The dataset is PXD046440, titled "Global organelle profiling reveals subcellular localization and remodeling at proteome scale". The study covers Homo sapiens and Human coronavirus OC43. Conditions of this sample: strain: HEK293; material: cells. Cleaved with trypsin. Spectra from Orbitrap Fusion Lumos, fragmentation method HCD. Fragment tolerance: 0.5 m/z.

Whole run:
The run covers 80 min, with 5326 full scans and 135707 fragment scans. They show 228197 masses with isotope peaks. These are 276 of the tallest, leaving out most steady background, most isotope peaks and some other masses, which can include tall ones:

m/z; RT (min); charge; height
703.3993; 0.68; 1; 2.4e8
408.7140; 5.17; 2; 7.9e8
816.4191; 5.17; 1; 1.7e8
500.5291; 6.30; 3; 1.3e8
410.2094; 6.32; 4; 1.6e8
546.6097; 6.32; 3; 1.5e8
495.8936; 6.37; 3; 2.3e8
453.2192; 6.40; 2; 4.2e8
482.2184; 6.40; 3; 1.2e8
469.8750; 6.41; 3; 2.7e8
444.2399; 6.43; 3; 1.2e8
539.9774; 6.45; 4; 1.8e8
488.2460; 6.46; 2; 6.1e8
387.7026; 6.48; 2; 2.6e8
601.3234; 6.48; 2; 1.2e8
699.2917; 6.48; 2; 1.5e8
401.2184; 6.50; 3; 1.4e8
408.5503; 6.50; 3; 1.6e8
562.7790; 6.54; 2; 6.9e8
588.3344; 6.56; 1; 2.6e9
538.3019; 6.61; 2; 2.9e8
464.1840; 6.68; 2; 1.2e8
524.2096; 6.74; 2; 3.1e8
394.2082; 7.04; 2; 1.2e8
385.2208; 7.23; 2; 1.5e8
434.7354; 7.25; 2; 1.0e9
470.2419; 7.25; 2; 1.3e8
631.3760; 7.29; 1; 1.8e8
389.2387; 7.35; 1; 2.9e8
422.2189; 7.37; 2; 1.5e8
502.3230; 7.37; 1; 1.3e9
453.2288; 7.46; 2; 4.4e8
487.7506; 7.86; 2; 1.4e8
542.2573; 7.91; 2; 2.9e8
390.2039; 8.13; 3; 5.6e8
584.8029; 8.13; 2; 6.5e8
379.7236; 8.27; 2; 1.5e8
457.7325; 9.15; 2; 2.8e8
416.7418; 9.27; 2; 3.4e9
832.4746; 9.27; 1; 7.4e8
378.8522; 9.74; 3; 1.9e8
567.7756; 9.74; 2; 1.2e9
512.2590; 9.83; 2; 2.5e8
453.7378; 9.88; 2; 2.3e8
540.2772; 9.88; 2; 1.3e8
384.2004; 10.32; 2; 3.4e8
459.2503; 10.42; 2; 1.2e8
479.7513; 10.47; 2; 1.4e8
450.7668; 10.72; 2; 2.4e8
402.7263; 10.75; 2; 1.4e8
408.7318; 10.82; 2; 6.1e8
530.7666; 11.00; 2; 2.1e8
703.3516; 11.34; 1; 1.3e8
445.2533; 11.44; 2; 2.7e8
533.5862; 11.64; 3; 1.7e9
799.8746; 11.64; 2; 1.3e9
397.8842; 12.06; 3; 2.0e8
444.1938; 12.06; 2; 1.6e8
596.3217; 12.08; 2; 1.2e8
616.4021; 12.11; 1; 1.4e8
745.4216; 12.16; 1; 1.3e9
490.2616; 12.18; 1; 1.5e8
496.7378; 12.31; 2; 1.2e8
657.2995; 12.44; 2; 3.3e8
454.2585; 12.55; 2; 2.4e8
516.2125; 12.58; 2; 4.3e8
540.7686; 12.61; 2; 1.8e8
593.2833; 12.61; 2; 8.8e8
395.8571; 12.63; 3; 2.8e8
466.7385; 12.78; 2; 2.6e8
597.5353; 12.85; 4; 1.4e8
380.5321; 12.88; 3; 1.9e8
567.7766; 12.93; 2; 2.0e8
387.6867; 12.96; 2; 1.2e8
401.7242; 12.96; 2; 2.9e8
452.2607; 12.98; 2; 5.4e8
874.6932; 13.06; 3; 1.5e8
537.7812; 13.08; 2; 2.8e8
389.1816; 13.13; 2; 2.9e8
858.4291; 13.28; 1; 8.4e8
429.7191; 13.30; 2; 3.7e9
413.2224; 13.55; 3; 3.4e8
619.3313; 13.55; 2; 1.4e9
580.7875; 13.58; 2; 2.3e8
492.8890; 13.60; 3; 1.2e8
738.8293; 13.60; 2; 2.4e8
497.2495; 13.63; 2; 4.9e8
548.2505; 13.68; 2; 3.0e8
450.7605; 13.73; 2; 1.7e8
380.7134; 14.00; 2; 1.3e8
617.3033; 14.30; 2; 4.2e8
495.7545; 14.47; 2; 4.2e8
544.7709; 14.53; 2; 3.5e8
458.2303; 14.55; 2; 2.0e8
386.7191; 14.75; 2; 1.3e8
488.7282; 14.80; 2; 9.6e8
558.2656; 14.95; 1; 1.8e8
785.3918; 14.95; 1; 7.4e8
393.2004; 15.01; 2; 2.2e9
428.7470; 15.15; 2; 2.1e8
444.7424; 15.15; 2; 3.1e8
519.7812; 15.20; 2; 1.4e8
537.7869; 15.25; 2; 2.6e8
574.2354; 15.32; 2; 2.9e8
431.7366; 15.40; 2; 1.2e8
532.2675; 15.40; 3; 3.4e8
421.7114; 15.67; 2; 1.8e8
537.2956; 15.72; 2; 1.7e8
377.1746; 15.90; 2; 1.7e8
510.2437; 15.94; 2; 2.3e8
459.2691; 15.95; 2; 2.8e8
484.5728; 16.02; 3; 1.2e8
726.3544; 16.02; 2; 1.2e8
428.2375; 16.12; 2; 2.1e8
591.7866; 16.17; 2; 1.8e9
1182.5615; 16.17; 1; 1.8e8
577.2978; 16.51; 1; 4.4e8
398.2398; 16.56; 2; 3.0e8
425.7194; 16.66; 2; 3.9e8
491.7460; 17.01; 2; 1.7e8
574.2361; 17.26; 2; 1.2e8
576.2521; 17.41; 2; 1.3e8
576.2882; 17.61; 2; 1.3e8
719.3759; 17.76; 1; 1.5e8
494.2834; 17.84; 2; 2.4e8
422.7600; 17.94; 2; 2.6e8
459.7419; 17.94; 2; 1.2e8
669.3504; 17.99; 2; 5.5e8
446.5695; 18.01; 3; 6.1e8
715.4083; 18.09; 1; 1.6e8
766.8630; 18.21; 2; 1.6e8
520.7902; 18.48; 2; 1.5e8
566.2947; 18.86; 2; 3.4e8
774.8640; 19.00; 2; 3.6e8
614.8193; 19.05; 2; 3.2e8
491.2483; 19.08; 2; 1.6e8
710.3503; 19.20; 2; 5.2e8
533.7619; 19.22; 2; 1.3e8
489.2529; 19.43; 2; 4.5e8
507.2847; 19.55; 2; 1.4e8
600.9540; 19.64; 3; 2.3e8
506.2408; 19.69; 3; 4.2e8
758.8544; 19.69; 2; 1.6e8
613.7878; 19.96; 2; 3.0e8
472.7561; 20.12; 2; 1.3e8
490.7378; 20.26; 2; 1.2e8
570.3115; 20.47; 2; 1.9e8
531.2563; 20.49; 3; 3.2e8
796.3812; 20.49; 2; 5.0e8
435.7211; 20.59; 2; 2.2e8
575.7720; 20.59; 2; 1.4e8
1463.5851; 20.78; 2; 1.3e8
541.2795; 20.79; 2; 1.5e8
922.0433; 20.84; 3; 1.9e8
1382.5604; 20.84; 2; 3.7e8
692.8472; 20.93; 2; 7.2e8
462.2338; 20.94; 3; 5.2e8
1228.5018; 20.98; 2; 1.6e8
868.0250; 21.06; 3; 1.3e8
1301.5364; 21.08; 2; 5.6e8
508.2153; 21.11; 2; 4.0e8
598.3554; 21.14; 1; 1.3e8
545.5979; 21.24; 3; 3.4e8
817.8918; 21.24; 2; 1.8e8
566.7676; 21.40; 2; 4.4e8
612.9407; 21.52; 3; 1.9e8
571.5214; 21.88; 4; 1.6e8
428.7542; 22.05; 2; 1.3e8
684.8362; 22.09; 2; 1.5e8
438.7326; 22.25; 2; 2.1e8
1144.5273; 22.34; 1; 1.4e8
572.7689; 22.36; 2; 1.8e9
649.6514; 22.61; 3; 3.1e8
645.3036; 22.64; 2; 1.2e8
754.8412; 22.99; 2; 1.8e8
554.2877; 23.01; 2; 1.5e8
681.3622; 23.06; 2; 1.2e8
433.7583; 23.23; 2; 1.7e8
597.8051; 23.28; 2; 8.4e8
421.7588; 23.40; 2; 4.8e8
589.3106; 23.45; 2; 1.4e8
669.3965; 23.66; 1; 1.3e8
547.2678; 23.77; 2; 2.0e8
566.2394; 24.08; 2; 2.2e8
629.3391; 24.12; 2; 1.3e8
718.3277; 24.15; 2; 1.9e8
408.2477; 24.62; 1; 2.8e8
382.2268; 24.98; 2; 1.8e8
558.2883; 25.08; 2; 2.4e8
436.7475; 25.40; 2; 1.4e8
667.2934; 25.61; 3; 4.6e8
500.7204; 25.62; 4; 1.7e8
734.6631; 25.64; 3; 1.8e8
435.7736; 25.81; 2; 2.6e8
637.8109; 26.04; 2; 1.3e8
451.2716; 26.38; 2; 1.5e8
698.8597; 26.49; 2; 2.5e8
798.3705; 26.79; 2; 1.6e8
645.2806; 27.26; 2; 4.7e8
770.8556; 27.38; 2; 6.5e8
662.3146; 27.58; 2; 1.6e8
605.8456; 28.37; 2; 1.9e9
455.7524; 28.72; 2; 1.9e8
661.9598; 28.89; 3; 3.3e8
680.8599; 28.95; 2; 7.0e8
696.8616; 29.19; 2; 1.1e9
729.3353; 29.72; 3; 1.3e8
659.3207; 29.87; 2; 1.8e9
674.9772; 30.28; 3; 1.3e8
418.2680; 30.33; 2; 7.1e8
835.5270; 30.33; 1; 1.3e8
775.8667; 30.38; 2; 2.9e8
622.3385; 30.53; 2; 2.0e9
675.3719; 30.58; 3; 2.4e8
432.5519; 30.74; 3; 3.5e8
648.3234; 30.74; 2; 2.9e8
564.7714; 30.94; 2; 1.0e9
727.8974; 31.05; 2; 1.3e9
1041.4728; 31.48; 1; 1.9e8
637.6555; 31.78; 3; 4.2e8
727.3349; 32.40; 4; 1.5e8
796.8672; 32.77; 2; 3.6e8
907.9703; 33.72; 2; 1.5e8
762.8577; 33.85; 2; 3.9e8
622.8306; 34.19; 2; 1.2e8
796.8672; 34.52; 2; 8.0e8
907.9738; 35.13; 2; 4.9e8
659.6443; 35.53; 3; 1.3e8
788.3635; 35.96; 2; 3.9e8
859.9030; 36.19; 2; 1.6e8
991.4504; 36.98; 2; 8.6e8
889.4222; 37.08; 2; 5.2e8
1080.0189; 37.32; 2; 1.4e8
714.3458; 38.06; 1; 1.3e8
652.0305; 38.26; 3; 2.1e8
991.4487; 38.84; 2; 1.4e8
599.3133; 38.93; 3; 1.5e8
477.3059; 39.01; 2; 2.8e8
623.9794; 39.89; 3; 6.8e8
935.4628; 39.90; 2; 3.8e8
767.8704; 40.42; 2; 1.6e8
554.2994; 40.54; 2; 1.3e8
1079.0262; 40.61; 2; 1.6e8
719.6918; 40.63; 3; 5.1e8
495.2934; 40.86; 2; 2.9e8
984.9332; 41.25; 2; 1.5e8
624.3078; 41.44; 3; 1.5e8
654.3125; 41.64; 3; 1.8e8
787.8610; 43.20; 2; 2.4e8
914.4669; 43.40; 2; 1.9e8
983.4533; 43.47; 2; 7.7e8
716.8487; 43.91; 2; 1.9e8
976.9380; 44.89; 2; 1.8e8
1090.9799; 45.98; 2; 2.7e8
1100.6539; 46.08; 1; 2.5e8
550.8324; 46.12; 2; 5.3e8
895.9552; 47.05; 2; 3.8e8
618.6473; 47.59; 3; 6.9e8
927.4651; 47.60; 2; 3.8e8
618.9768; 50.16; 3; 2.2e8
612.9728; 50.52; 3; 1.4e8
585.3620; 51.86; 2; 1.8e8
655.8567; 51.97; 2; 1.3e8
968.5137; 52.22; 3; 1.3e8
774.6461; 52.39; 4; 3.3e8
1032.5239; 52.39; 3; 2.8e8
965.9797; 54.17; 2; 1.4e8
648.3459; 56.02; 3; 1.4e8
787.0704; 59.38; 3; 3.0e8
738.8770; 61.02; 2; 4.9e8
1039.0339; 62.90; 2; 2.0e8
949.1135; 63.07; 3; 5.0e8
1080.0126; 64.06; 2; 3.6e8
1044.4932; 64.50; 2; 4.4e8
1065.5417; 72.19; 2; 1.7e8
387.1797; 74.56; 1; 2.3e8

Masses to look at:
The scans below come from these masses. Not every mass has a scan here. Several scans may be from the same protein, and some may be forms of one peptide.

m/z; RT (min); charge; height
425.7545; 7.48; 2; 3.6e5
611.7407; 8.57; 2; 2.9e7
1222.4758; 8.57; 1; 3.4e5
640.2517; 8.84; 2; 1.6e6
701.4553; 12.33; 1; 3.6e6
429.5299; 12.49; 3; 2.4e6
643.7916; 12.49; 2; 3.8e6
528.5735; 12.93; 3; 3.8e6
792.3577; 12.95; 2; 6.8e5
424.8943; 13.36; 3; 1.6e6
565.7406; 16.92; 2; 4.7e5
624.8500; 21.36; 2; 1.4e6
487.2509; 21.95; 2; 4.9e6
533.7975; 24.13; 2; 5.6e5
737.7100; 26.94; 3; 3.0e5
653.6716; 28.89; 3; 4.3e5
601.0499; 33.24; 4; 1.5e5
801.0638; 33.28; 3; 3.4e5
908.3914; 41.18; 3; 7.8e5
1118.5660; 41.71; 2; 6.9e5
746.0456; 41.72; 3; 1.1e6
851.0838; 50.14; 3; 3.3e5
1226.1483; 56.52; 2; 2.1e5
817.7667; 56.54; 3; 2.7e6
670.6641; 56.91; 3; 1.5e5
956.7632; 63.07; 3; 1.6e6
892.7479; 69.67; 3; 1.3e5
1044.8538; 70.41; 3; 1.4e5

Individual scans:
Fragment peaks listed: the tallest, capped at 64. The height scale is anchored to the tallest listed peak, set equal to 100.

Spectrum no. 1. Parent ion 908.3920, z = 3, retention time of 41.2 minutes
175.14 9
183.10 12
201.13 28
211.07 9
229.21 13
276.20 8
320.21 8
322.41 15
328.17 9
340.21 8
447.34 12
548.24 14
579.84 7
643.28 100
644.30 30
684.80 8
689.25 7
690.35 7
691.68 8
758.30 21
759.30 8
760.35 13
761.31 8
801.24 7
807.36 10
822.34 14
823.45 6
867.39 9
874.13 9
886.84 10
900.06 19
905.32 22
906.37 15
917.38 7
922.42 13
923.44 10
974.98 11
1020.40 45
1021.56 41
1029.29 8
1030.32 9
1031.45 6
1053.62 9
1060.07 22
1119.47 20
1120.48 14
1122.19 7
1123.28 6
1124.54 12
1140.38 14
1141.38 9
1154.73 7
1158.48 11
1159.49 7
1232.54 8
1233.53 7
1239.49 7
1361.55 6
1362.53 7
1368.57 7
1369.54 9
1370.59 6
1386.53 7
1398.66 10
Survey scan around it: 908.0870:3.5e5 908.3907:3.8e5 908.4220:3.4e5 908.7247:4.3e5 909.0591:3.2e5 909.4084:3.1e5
Top candidate: unidentified

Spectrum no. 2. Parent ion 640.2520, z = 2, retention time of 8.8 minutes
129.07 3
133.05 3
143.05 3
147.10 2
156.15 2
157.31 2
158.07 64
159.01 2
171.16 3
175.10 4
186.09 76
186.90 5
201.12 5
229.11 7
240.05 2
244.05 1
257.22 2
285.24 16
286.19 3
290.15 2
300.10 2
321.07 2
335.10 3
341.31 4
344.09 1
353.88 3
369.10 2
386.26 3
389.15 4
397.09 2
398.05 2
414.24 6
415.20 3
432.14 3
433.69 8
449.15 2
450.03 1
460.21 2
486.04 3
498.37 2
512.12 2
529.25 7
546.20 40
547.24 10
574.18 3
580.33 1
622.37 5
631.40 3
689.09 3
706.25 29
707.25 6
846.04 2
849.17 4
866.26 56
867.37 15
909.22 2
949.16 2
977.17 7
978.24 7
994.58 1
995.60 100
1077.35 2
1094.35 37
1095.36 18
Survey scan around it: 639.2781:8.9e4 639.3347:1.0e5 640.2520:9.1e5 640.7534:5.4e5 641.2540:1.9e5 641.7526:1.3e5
Top candidate: [Carbamidomethyl]-GAVEC[Carbamidomethyl]C[Carbamidomethyl]PNC[Carbamidomethyl]R
Posterior probability: 0.65
Marked peaks: a2 = 158.07, y1 = 175.10, b2 = 186.09, a3 = 257.22, b3 = 285.24, y2 = 335.10, a4 = 386.26, b4 = 414.24, y3-NH3 = 432.14, y6^2 = 433.69, y3 = 449.15, y4-NH3 = 529.25, y4 = 546.20, y4+i = 547.24, b5 = 574.18, precursor-H2O^2 = 631.40, y5 = 706.25, y5+i = 707.25, y6-NH3 = 849.17, y6 = 866.26, y6+i = 867.37, y8 = 1094.35, y8+i = 1095.36

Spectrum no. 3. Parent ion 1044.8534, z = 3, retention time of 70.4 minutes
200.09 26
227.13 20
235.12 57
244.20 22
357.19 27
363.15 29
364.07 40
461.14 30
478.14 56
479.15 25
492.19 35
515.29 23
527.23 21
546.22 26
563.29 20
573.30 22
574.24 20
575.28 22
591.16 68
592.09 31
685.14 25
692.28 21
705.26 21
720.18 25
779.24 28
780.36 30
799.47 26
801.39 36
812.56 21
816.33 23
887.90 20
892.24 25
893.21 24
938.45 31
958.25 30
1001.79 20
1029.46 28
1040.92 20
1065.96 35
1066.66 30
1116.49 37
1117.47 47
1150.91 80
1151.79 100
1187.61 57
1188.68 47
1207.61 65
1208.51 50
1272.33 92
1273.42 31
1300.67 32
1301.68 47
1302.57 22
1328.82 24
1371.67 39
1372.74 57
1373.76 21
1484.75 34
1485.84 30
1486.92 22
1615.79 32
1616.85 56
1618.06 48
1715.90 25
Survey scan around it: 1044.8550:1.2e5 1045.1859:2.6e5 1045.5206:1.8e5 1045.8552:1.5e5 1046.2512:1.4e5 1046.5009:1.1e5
Top candidate: SM[Oxidation]ENIELGLSEAQVMLALASHLSTVESEK
Posterior probability: 0.98
Marked peaks: b2 = 235.12, y3 = 363.15, b3 = 364.07, b4-NH3 = 461.14, b4 = 478.14, y4 = 492.19, y9^2 = 515.29, a5 = 563.29, y5-H2O or b5-H2O = 573.30, b5 or y5 = 591.16, y6 = 692.28, b6 = 720.18, y7 = 779.24, y9 = 1029.46, y20^2 = 1065.96, y10 = 1116.49, y22^2 = 1150.91, y11 = 1187.61, y11+i = 1188.68, y23^2 = 1207.61, y12 = 1300.67, y13 = 1371.67, y14 = 1484.75, y14+i = 1485.84, y15 = 1615.79

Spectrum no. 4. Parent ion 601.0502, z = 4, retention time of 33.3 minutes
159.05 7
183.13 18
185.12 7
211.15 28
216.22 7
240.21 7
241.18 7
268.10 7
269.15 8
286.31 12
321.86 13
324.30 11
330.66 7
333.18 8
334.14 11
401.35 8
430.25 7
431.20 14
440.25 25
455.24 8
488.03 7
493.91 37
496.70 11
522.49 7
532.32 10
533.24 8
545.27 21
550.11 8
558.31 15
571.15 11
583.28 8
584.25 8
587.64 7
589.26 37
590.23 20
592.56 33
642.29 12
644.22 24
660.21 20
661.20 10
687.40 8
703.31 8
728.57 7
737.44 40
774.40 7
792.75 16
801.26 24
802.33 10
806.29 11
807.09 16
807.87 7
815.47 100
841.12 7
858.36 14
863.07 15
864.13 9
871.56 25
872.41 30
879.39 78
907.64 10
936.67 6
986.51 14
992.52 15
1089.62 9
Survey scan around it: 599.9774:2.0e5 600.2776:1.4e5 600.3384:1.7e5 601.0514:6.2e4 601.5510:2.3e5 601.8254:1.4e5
Top candidate: RLC[Carbamidomethyl]QENQWLRDELAGTQQR
Posterior probability: 0.99
Marked peaks: immonium W = 159.05, y6^2 = 330.66, b6^2 = 401.35, b3 = 430.25, y3 = 431.20, y4 = 532.32, b4 or b8^2 = 558.31, y10^2 = 587.64, y5 = 589.26, y6-H2O = 642.29, y11^2 = 644.22, y6 = 660.21, y6+i = 661.20, b5 = 687.40, b6 or y13^2 = 801.26, y14^2 = 858.36, b13^2 = 871.56

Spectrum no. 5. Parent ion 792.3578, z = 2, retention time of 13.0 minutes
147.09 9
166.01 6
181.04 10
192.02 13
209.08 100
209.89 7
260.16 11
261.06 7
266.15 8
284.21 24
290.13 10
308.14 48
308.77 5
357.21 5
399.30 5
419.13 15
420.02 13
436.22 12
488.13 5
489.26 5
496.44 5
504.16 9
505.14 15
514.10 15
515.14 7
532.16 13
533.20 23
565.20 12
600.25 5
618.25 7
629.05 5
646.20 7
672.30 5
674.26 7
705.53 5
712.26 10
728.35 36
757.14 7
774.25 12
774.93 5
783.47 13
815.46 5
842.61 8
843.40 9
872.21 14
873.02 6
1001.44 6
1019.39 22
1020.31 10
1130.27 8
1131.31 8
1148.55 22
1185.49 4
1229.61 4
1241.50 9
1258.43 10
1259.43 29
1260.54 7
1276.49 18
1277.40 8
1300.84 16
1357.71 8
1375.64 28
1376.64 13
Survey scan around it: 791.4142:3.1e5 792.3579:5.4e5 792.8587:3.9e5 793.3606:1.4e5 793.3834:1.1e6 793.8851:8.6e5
Top candidate: AHVQEFGSVDDDHK
Posterior probability: 0.99
Marked peaks: y1 = 147.09, a2 = 181.04, b2 = 209.08, y2-H2O = 266.15, y2 = 284.21, b3-H2O = 290.13, b3 = 308.14, y3 = 399.30, b4-NH3 = 419.13, b4 = 436.22, y4 = 514.10, b5 = 565.20, y5 = 629.05, b6 = 712.26, y6 = 728.35, y13^2 = 757.14, precursor-H2O^2 = 783.47, y7 = 815.46, y8 = 872.21, y8+i = 873.02, y9-H2O = 1001.44, y9 = 1019.39, y9+i = 1020.31, y10 = 1148.55, b11 = 1185.49, y11-H2O = 1258.43, y11-NH3 = 1259.43, y11-NH3+i = 1260.54, y11 = 1276.49, y11+i = 1277.40, y12-H2O = 1357.71, y12 = 1375.64, y12+i = 1376.64

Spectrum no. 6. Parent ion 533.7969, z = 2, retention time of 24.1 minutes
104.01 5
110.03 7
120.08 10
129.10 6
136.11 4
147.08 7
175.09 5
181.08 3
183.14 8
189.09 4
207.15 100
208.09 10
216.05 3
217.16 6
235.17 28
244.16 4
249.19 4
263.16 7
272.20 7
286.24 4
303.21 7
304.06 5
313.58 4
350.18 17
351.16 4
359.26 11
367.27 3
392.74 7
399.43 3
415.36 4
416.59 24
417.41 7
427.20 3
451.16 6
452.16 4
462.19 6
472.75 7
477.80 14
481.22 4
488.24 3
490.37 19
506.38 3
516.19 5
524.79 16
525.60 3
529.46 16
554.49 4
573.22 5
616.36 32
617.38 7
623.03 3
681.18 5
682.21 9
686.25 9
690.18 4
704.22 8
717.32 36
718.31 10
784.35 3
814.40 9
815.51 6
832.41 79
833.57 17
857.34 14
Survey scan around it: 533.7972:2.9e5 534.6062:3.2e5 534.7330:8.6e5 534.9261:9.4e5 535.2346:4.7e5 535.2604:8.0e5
Top candidate: SFDTSLIRK
Posterior probability: 0.99
Marked peaks: immonium F = 120.08, y1-H2O = 129.10, y1 = 147.08, a2 = 207.15, b2-H2O = 217.16, b2 = 235.17, y2-NH3 = 286.24, y2 = 303.21, b3 = 350.18, b3+i = 351.16, y6^2 = 359.26, y3 or y7^2 = 416.59, b4 = 451.16, y8^2 = 490.37, precursor-H2O^2 = 524.79, y4 = 529.46, y5 = 616.36, y5+i = 617.38, y6 = 717.32, y6+i = 718.31, y7 = 832.41, y7+i = 833.57

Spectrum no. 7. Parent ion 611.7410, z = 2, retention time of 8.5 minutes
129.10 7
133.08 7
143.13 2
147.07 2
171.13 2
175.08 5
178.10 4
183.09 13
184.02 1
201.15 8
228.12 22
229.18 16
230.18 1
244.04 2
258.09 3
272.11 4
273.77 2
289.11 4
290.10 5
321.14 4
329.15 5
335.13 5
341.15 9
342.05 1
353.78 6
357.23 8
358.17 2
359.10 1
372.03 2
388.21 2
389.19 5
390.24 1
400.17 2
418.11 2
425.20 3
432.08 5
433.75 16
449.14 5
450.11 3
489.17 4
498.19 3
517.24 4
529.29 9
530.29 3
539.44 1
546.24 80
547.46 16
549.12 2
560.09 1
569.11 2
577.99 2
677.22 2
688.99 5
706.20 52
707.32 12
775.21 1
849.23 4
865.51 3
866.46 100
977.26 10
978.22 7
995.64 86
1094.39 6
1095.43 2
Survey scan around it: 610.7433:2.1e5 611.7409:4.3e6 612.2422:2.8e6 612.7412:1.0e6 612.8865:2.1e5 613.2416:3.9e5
Top candidate: GAVEC[Carbamidomethyl]C[Carbamidomethyl]PNC[Carbamidomethyl]R
Posterior probability: 0.99
Marked peaks: b2 = 129.10, y1 = 175.08, b3 = 228.12, a4 = 329.15, y2 = 335.13, y5^2 = 353.78, b4 = 357.23, b4+i = 358.17, y3-NH3 = 432.08, y6^2 = 433.75, y3 = 449.14, y7^2 = 498.19, b5 = 517.24, y4-NH3 = 529.29, y4-NH3+i = 530.29, y4 = 546.24, b6 = 677.22, y5 = 706.20, y5+i = 707.32, y6-NH3 = 849.23, y6 = 866.46, y7-H2O = 977.26, y8 = 1094.39, y8+i = 1095.43

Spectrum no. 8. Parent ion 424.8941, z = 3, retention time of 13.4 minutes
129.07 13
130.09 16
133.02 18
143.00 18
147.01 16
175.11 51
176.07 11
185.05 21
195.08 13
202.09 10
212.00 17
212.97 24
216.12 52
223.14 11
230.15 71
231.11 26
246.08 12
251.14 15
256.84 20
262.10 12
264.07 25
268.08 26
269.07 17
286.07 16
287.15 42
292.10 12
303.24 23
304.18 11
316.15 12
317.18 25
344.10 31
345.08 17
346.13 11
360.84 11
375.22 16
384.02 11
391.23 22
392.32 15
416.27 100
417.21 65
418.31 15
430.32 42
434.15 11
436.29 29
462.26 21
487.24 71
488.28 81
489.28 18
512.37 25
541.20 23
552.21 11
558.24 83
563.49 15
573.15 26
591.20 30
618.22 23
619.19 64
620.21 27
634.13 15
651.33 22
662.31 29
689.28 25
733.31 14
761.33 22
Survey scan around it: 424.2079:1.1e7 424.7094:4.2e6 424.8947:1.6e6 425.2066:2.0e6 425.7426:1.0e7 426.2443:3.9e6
Top candidate: RAYAEAVHLDK
Posterior probability: 0.90
Marked peaks: a1 or y1-H2O = 129.07, y1-NH3 = 130.09, y1 = 147.01, y2 = 262.10, b5-H2O^2 = 287.15, y3 = 375.22, b3 = 391.23, b4 = 462.26, y4 = 512.37, b5 = 591.20, b6 = 662.31, b7 = 761.33

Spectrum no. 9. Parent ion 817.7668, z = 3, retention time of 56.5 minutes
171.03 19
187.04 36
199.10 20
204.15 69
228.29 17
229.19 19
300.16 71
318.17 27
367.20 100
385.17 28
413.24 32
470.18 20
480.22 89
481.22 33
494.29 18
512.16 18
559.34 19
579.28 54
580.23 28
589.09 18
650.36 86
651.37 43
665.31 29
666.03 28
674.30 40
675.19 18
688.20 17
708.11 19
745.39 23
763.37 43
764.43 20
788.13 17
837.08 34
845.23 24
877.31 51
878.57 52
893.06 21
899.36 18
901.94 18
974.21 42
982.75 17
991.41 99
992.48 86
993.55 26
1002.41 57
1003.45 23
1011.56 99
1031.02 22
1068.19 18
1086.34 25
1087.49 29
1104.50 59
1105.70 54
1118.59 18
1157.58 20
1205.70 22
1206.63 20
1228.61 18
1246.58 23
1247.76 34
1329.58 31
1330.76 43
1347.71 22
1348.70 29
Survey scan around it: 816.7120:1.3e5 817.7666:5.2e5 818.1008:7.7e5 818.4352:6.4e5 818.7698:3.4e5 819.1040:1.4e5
Top candidate: ESTLGPDHPAVAATLNNLAVLYGK
Posterior probability: 0.99
Marked peaks: b2-H2O = 199.10, y2 = 204.15, b3 = 318.17, y3 = 367.20, b5-H2O = 470.18, y4 = 480.22, y4+i = 481.22, y5 = 579.28, y6 = 650.36, y6+i = 651.37, b14-H2O^2 or y13-H2O^2 = 665.31, y13^2 or b14^2 = 674.30, y7-H2O = 745.39, y7 = 763.37, y7+i = 764.43, b16^2 = 788.13, b17^2 = 845.23, y8 = 877.31, b18^2 = 901.94, y19^2 = 982.75, y9 = 991.41, y10-NH3 or b11-NH3 = 1087.49, y10 or b11 = 1104.50, y22^2 = 1118.59, b12-H2O = 1157.58, y11 = 1205.70, y11+i = 1206.63, b13-H2O = 1228.61, b13 = 1246.58, y13 or b14 = 1347.71

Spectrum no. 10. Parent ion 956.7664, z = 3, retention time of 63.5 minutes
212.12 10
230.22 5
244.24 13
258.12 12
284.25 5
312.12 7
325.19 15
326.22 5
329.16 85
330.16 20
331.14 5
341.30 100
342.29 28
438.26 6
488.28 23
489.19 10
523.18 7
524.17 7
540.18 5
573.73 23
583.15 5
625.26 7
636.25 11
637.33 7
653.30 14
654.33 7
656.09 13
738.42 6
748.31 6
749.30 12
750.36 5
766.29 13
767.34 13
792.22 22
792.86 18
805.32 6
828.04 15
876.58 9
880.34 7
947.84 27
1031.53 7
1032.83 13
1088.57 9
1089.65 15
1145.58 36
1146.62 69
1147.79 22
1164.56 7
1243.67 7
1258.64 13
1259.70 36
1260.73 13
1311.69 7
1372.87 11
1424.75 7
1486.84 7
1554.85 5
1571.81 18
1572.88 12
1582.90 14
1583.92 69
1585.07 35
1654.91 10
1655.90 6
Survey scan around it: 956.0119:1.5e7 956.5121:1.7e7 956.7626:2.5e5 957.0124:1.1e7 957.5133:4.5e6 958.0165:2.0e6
Top candidate: unidentified

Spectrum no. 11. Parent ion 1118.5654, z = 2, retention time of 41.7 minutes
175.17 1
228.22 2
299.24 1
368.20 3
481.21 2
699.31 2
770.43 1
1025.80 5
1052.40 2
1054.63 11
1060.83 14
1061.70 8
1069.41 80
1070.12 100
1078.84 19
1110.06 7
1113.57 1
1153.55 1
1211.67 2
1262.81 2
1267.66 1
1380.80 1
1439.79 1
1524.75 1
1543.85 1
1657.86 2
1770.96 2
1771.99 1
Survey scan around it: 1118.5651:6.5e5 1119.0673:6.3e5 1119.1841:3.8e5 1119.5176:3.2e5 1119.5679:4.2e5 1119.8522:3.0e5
Top candidate: RAAS[Phospho]LNYLNQPSAAPLQVSR
Posterior probability: 0.98
Marked peaks: y1 = 175.17, b2 = 228.22, b3 = 299.24, b4-H3PO4 = 368.20, b5-H3PO4 = 481.21, y6 = 699.31, y7 = 770.43, precursor-H3PO4^2 = 1069.41, b10-H3PO4 = 1113.57, b10 = 1211.67, y12 = 1267.66, y13 = 1380.80, b14-H3PO4 = 1439.79, y14 = 1543.85, y15 = 1657.86, y16 = 1770.96, y16+i = 1771.99

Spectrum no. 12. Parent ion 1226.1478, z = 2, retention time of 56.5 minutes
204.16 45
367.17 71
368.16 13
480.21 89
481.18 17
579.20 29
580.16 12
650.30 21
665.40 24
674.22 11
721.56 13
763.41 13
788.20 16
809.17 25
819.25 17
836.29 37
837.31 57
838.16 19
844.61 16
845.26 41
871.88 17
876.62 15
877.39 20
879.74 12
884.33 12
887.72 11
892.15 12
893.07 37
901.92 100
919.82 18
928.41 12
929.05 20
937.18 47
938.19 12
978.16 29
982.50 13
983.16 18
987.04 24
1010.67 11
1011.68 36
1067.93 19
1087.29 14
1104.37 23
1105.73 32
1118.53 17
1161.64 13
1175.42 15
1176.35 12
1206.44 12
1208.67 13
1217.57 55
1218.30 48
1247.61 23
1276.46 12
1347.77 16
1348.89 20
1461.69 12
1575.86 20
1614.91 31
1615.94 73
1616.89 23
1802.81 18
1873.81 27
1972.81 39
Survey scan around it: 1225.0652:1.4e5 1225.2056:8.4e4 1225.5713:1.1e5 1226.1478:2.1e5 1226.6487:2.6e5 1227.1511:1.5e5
Same neutral mass as scan 9, in a different charge state and at about the same time. The peaks in common include scan 9's y3, y4, y5, y6, y7, y8, y19^2 and y22^2.
Top candidate: ESTLGPDHPAVAATLNNLAVLYGK
Posterior probability: 0.99
Marked peaks: y2 = 204.16, y3 = 367.17, y3+i = 368.16, y4 = 480.21, y4+i = 481.18, y5 = 579.20, y5+i = 580.16, y6 = 650.30, y13-H2O^2 or b14-H2O^2 = 665.40, b14^2 or y13^2 = 674.22, y7 = 763.41, a8 = 809.17, b8-H2O = 819.25, b8 = 837.31, b8+i = 838.16, b17^2 = 845.26, y17^2 = 876.62, y8 = 877.39, b18^2 = 901.92, b19^2 = 937.18, y19^2 = 982.50, b11 = 1104.37, y22^2 = 1118.53, y23^2 = 1161.64, b12 = 1175.42, b12+i = 1176.35, precursor-H2O^2 = 1217.57, y12 = 1276.46, y13 = 1347.77, y16 = 1614.91

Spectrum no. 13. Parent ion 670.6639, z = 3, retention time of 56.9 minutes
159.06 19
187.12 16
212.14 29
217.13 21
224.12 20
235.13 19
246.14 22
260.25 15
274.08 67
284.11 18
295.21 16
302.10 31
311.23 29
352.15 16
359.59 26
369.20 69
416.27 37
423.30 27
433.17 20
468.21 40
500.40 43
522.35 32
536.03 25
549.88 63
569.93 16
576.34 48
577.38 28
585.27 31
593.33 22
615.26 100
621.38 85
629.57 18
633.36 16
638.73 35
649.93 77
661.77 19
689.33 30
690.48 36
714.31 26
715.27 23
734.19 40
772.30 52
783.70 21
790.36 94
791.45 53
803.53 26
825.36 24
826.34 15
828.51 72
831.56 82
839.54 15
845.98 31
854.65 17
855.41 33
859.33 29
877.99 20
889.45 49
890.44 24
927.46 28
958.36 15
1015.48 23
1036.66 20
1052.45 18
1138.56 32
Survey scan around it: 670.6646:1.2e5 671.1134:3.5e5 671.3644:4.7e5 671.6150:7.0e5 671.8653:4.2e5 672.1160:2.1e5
Top candidate: DWEISHNLGVC[Carbamidomethyl]YIYLK
Posterior probability: 0.99
Marked peaks: immonium W = 159.06, y3^2 = 212.14, y2 = 260.25, a2 = 274.08, b2-H2O = 284.11, b2 = 302.10, y3 = 423.30, b10^2 = 576.34, y11^2 = 690.48, y12^2 = 734.19, y13^2 = 790.36, y14^2 = 855.41, y6 = 859.33, y7 = 958.36, y8 = 1015.48, b9 = 1052.45

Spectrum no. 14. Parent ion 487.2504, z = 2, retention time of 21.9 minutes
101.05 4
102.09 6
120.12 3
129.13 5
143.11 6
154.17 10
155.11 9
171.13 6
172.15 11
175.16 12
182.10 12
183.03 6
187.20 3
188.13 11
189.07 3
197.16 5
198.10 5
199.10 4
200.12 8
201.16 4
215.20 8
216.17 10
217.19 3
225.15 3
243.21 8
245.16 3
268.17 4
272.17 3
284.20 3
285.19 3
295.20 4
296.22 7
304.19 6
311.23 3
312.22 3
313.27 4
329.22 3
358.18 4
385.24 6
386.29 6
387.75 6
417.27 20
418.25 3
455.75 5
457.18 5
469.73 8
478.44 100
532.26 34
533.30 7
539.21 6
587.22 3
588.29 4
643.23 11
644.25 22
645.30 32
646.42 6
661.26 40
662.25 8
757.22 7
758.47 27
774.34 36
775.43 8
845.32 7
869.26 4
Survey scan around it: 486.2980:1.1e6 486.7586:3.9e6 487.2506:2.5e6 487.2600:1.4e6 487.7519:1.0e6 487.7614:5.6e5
Top candidate: QALEDLER
Posterior probability: 0.98
Marked peaks: a1 = 101.05, a2 = 172.15, y1 = 175.16, b2-H2O = 182.10, b2 = 200.12, b3-H2O = 295.20, b3-NH3 = 296.22, y2 = 304.19, b3 = 313.27, y3 = 417.27, y3+i = 418.25, precursor-H2O^2 = 478.44, y4 = 532.26, y4+i = 533.30, b5-H2O = 539.21, y5-H2O = 643.23, y5-NH3 = 644.25, y5 = 661.26, y5+i = 662.25, y6 = 774.34, y6+i = 775.43

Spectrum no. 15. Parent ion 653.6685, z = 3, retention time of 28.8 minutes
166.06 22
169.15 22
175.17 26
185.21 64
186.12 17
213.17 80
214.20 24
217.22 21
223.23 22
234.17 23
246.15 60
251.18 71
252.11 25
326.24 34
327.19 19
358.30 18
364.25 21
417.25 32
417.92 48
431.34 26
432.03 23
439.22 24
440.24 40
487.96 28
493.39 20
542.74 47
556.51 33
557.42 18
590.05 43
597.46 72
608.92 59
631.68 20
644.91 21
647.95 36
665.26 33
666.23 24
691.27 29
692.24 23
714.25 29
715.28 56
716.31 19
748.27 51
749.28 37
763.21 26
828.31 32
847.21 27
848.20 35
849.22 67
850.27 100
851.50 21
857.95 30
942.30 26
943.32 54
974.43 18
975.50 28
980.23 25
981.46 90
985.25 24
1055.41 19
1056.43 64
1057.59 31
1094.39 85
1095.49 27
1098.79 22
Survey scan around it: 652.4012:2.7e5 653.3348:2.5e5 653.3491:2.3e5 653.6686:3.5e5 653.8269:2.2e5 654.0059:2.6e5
Top candidate: ERLEHPVLHVSWN[Deamidated]DAR
Posterior probability: 0.80
Marked peaks: y1 = 175.17, y2 = 246.15, b7^2 = 431.34, b8^2 = 487.96, y8^2 = 493.39, b9^2 = 556.51, b5 = 665.26, y7 = 848.20, b8 = 974.43, y8 = 985.25

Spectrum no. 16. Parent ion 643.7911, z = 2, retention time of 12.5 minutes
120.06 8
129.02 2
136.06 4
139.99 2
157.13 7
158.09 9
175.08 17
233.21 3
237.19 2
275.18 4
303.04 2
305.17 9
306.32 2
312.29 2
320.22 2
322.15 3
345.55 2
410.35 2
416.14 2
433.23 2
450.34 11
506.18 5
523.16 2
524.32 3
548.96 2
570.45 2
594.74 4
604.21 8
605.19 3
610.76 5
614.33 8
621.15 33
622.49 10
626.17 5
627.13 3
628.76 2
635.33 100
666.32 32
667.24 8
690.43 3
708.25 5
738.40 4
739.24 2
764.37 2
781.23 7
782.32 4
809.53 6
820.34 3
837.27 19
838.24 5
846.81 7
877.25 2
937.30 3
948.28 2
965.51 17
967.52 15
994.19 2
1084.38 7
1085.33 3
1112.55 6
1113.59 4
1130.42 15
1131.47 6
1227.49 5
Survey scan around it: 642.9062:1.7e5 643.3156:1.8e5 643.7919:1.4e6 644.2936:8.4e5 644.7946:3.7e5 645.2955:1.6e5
Top candidate: RYGEDSEQFR
Posterior probability: 0.99
Marked peaks: immonium F = 120.06, a1 = 129.02, immonium Y = 136.06, y1-H2O = 157.13, y1-NH3 = 158.09, y1 = 175.08, b2-NH3 = 303.04, y2-NH3 = 305.17, b2 = 320.22, y2 = 322.15, y3-NH3 = 433.23, y3 = 450.34, b4 = 506.18, b5-NH3 = 604.21, b5-NH3+i = 605.19, b5 = 621.15, y5 = 666.32, y5+i = 667.24, b6-H2O = 690.43, b6 = 708.25, y6-NH3 = 764.37, y6 = 781.23, y6+i = 782.32, b7-NH3 = 820.34, b7 = 837.27, b7+i = 838.24, b8-NH3 = 948.28, b8 = 965.51, y8 = 967.52, y9 = 1130.42, y9+i = 1131.47

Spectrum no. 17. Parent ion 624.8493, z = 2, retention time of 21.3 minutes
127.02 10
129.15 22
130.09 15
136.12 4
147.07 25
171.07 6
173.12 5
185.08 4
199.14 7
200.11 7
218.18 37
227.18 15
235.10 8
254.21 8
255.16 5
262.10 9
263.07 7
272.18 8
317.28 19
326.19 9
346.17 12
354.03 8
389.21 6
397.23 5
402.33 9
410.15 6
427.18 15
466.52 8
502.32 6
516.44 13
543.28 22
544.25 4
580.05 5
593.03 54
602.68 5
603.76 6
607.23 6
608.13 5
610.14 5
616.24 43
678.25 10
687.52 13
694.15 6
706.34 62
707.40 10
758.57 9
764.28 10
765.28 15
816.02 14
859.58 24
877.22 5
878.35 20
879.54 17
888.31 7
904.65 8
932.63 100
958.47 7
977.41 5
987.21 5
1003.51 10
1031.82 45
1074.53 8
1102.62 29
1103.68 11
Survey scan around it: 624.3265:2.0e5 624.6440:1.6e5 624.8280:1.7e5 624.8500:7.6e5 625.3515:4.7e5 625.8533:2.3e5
Top candidate: RTATYLPEVAK
Posterior probability: 0.98
Marked peaks: a1 or y1-H2O = 129.15, immonium Y = 136.12, y1 = 147.07, y2 = 218.18, y5^2 = 272.18, y3 = 317.28, a4 or b7^2 = 402.33, b9^2 = 516.44, y5 = 543.28, y5+i = 544.25, b5 = 593.03, precursor-H2O^2 = 616.24, b6 = 706.34, b6+i = 707.40, b8 = 932.63, b9 = 1031.82, y10-H2O or a10 = 1074.53, b10 = 1102.62, b10+i = 1103.68

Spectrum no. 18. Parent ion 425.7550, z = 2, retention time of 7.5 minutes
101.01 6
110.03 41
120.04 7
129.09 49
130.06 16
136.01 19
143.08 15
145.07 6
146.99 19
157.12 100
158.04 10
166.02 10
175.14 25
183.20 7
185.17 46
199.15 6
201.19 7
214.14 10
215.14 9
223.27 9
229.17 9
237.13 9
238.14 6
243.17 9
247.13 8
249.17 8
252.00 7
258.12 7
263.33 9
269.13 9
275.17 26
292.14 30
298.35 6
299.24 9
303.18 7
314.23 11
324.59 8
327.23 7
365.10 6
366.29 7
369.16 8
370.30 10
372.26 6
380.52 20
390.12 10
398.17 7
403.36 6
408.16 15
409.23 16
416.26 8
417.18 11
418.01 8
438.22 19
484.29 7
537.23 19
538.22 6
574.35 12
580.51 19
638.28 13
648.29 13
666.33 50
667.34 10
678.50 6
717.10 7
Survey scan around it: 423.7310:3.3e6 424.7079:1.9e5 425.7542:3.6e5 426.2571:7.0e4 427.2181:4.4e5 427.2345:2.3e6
Top candidate: AIEVYKK
Posterior probability: 0.99
Marked peaks: y1-H2O = 129.09, immonium Y = 136.01, y1 = 146.99, a2 = 157.12, b2 = 185.17, y2-NH3 = 258.12, y4^2 = 269.13, y2 = 275.17, b3 = 314.23, y3 = 438.22, y4 = 537.23, y4+i = 538.22, y5-H2O = 648.29, y5 = 666.33, y5+i = 667.34

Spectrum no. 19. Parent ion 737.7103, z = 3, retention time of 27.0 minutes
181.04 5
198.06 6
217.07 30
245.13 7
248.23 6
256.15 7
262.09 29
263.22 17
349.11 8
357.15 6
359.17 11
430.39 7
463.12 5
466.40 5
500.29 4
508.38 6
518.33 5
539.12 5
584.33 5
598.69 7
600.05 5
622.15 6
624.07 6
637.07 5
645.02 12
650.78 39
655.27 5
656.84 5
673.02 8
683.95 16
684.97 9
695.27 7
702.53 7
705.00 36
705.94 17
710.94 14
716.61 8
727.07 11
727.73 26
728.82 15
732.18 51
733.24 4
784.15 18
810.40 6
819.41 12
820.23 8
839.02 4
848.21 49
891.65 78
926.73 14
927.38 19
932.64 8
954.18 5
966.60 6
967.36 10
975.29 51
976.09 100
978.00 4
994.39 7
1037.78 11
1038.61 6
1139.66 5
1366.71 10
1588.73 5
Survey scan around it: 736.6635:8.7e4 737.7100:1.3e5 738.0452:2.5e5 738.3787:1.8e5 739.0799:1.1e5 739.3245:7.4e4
Top candidate: M[Oxidation]NPASGALSPLPRPNGTANTTK
Posterior probability: 0.99
Marked peaks: b2-NH3 = 245.13, y2 = 248.23, b2 = 262.09, y3 = 349.11, b3 = 359.17, b4 = 430.39, y4 = 463.12, b5-NH3 = 500.29, y20^3 = 650.78, y13^2 = 683.95, y14^2 = 727.73, y15^2 = 784.15, y16-H2O^2 = 810.40, y16^2 = 819.41, y17-H2O^2 = 839.02, y17^2 = 848.21, y18^2 = 891.65, y19^2 = 927.38, y20-H2O^2 = 966.60, y20^2 = 975.29, y11-NH3 = 1139.66, y13 = 1366.71

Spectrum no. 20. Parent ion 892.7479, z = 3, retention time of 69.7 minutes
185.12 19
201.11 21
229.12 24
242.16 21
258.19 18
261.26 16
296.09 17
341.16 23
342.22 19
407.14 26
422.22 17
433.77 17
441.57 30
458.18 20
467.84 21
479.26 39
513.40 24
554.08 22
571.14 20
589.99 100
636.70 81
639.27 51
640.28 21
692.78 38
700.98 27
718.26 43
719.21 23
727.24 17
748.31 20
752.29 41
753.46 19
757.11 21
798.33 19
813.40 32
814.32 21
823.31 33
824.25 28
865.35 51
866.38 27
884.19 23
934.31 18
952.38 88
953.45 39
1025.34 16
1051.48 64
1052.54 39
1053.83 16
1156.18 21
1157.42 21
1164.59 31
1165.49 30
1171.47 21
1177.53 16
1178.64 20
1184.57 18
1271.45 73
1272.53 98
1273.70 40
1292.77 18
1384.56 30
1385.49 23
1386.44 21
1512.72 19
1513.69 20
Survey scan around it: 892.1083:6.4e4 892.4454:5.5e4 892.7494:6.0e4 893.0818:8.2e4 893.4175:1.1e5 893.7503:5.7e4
Top candidate: RGEDLFM[Oxidation]C[Carbamidomethyl]MDIQLVEALC[Carbamidomethyl]GFQK
Posterior probability: 0.99
Marked peaks: y2-NH3 = 258.19, y3 = 422.22, b4 = 458.18, y4 = 479.26, b8^2 = 513.40, b5 = 571.14, b10^2 = 636.70, y5 = 639.27, y5+i = 640.28, b11^2 = 692.78, b6 = 718.26, b6+i = 719.21, b12-NH3^2 or b12-H2O^2 = 748.31, y6 = 752.29, y6+i = 753.46, b12^2 = 757.11, b13^2 = 813.40, y7 = 823.31, b7 = 865.35, b7+i = 866.38, y8-H2O = 934.31, y8 = 952.38, y8+i = 953.45, b8 = 1025.34, y9 = 1051.48, y9+i = 1052.54, y17^2 = 1053.83, y10 = 1164.59, b10 = 1271.45, y11 = 1292.77, b11 = 1384.56, b11+i = 1385.49, b12 = 1512.72, b12+i = 1513.69

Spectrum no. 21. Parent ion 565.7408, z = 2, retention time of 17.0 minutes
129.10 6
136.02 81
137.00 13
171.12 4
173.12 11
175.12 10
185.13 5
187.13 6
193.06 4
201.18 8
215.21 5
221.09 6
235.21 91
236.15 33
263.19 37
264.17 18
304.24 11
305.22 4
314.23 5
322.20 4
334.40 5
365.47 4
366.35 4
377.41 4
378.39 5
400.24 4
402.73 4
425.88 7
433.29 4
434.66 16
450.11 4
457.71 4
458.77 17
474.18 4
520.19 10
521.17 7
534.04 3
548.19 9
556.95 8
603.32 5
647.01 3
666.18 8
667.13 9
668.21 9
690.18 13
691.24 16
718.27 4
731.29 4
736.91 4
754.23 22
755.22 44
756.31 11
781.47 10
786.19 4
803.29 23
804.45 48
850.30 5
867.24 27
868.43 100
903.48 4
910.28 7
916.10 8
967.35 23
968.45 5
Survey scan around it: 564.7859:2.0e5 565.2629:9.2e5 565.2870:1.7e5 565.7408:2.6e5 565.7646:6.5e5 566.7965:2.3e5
Relative to scan 16, this peptide measures about 156.10 Da lighter. Shared peaks include that scan's y1, y3, y5, y6 and y8.
Top candidate: YGEDSEQFR
Posterior probability: 0.90
Marked peaks: y1 = 175.12, a2 = 193.06, b2 = 221.09, y2-H2O = 304.24, y3-NH3 = 433.29, y3 = 450.11, b5-H2O = 534.04, precursor-H2O^2 = 556.95, y5 = 666.18, y6 = 781.47, y7 = 910.28, y8 = 967.35, y8+i = 968.45

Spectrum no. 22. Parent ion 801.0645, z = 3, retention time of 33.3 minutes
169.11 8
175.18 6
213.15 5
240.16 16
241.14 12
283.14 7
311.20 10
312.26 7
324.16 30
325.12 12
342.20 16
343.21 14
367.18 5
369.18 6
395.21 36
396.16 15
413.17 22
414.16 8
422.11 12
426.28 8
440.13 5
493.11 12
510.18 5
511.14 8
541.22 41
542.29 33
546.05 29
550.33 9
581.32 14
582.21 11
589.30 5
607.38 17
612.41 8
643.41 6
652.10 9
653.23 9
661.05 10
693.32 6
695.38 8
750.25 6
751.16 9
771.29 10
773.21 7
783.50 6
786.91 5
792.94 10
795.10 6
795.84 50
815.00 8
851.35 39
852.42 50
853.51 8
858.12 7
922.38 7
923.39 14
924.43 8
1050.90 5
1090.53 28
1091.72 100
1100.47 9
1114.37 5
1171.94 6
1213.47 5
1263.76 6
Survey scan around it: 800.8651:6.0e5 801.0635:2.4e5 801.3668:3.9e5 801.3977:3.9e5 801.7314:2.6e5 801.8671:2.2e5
Top candidate: RLC[Carbamidomethyl]QENQWLRDELAGTQQR
Posterior probability: 0.90
Marked peaks: y1 = 175.18, b3-NH3 or y3-H2O = 413.17, b4-NH3 = 541.22, b13^3 = 581.32, y5 = 589.30, y6-NH3 = 643.41, b11^2 = 750.25, b6-H2O = 783.50, precursor-H2O^3 = 795.10, b12^2 = 815.00, y14^2 = 858.12, y15^2 = 922.38

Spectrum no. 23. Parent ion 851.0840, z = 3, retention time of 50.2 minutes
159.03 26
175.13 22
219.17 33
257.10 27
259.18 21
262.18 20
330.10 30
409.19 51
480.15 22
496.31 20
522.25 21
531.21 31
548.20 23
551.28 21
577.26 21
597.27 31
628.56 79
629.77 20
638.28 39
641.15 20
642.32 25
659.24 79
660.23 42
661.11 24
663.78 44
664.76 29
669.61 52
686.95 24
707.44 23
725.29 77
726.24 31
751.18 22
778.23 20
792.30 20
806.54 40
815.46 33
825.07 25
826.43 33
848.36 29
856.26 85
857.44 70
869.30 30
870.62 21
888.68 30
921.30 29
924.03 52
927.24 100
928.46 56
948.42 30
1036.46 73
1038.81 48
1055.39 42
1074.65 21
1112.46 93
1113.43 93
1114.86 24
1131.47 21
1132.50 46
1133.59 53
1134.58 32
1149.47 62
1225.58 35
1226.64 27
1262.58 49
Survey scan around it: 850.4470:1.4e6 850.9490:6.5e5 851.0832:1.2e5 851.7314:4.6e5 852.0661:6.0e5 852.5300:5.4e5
Top candidate: PASFQQPLGSNQALGQAMSSAAAYR
Posterior probability: 0.99
Marked peaks: y1 = 175.13, b6^2 = 330.10, y3 = 409.19, y4 = 480.15, b5 = 531.21, y5 = 551.28, b12^2 = 628.56, y6 = 638.28, b6-H2O = 641.15, b6-NH3 = 642.32, b6 = 659.24, b6+i = 660.23, b13^2 = 663.78, y7 = 725.29, y7+i = 726.24, b17^2 = 848.36, y8 = 856.26, b8 = 869.30, y9 = 927.24, b19-H2O^2 = 948.42, b21^2 = 1036.46, y10 = 1055.39, y11 = 1112.46, y12 = 1225.58, y12+i = 1226.64

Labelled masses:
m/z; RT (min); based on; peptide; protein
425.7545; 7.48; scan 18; AIEVYKK; BBS4 (or a close relative)
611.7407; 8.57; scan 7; GAVEC[Carbamidomethyl]C[Carbamidomethyl]PNC[Carbamidomethyl]R; DNAJA1
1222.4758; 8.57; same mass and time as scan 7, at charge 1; GAVEC[Carbamidomethyl]C[Carbamidomethyl]PNC[Carbamidomethyl]R; DNAJA1
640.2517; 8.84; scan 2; [Carbamidomethyl]-GAVEC[Carbamidomethyl]C[Carbamidomethyl]PNC[Carbamidomethyl]R (uncertain); DNAJA1, if the peptide is right
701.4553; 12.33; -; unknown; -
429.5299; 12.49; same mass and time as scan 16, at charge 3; RYGEDSEQFR; ATP6AP2
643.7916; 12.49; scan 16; RYGEDSEQFR; ATP6AP2
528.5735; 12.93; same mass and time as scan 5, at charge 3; AHVQEFGSVDDDHK; KLC4
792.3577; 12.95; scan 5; AHVQEFGSVDDDHK; KLC4
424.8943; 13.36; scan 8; RAYAEAVHLDK; BBS4
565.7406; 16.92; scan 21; YGEDSEQFR; ATP6AP2
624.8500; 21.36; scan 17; RTATYLPEVAK; AMMECR1L (or a close relative)
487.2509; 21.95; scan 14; QALEDLER; KLC4 (or a close relative)
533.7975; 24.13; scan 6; SFDTSLIRK; ATP6AP2
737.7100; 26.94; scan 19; M[Oxidation]NPASGALSPLPRPNGTANTTK; AMMECR1L
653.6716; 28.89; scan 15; ERLEHPVLHVSWN[Deamidated]DAR (uncertain); SUMF2, if the peptide is right
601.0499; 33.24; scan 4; RLC[Carbamidomethyl]QENQWLRDELAGTQQR; KLC4
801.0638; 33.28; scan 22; RLC[Carbamidomethyl]QENQWLRDELAGTQQR; KLC4
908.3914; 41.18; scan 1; unknown; -
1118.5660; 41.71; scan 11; RAAS[Phospho]LNYLNQPSAAPLQVSR; KLC4
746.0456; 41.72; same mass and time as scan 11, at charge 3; RAAS[Phospho]LNYLNQPSAAPLQVSR; KLC4
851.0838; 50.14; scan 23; PASFQQPLGSNQALGQAMSSAAAYR; BBS4
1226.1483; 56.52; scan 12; ESTLGPDHPAVAATLNNLAVLYGK; KLC4
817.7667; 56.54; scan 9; ESTLGPDHPAVAATLNNLAVLYGK; KLC4
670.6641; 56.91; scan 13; DWEISHNLGVC[Carbamidomethyl]YIYLK; BBS4
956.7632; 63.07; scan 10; unknown; -
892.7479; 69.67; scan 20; RGEDLFM[Oxidation]C[Carbamidomethyl]MDIQLVEALC[Carbamidomethyl]GFQK; DNAJA1
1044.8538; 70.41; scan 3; SM[Oxidation]ENIELGLSEAQVMLALASHLSTVESEK; KLC4

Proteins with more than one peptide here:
- Scans 3, 4, 5, 9, 11, 12, 14 and 22: 6 peptides of Kinesin light chain 4 (KLC4, Q9NSK0). These scans cover residues 74-102, 111-129, 236-243, 284-307, 409-422 and 587-606 of its 619 residues. 1 of the peptides could also come from a close relative.
- Scans 6, 16 and 21: 3 peptides of Renin receptor (ATP6AP2, O75787). These scans cover residues 225-234 and 268-276 of its 350 residues.
- Scans 7 and 20: 2 peptides of DnaJ homolog subfamily A member 1 (DNAJA1, P31689). These scans cover residues 145-154 and 254-275 of its 397 residues. Scan 2 may belong here too.
- Scans 8, 13, 18 and 23: 4 peptides of BBSome complex member BBS4 (BBS4, Q96RK4). These scans cover residues 134-149, 187-193, 359-369 and 455-479 of its 519 residues. 1 of the peptides could also come from a close relative.
- Scans 17 and 19: 2 peptides of AMMECR1-like protein (AMMECR1L, Q6DCA0). These scans cover residues 79-100 and 229-239 of its 310 residues. 1 of the peptides could also come from a close relative.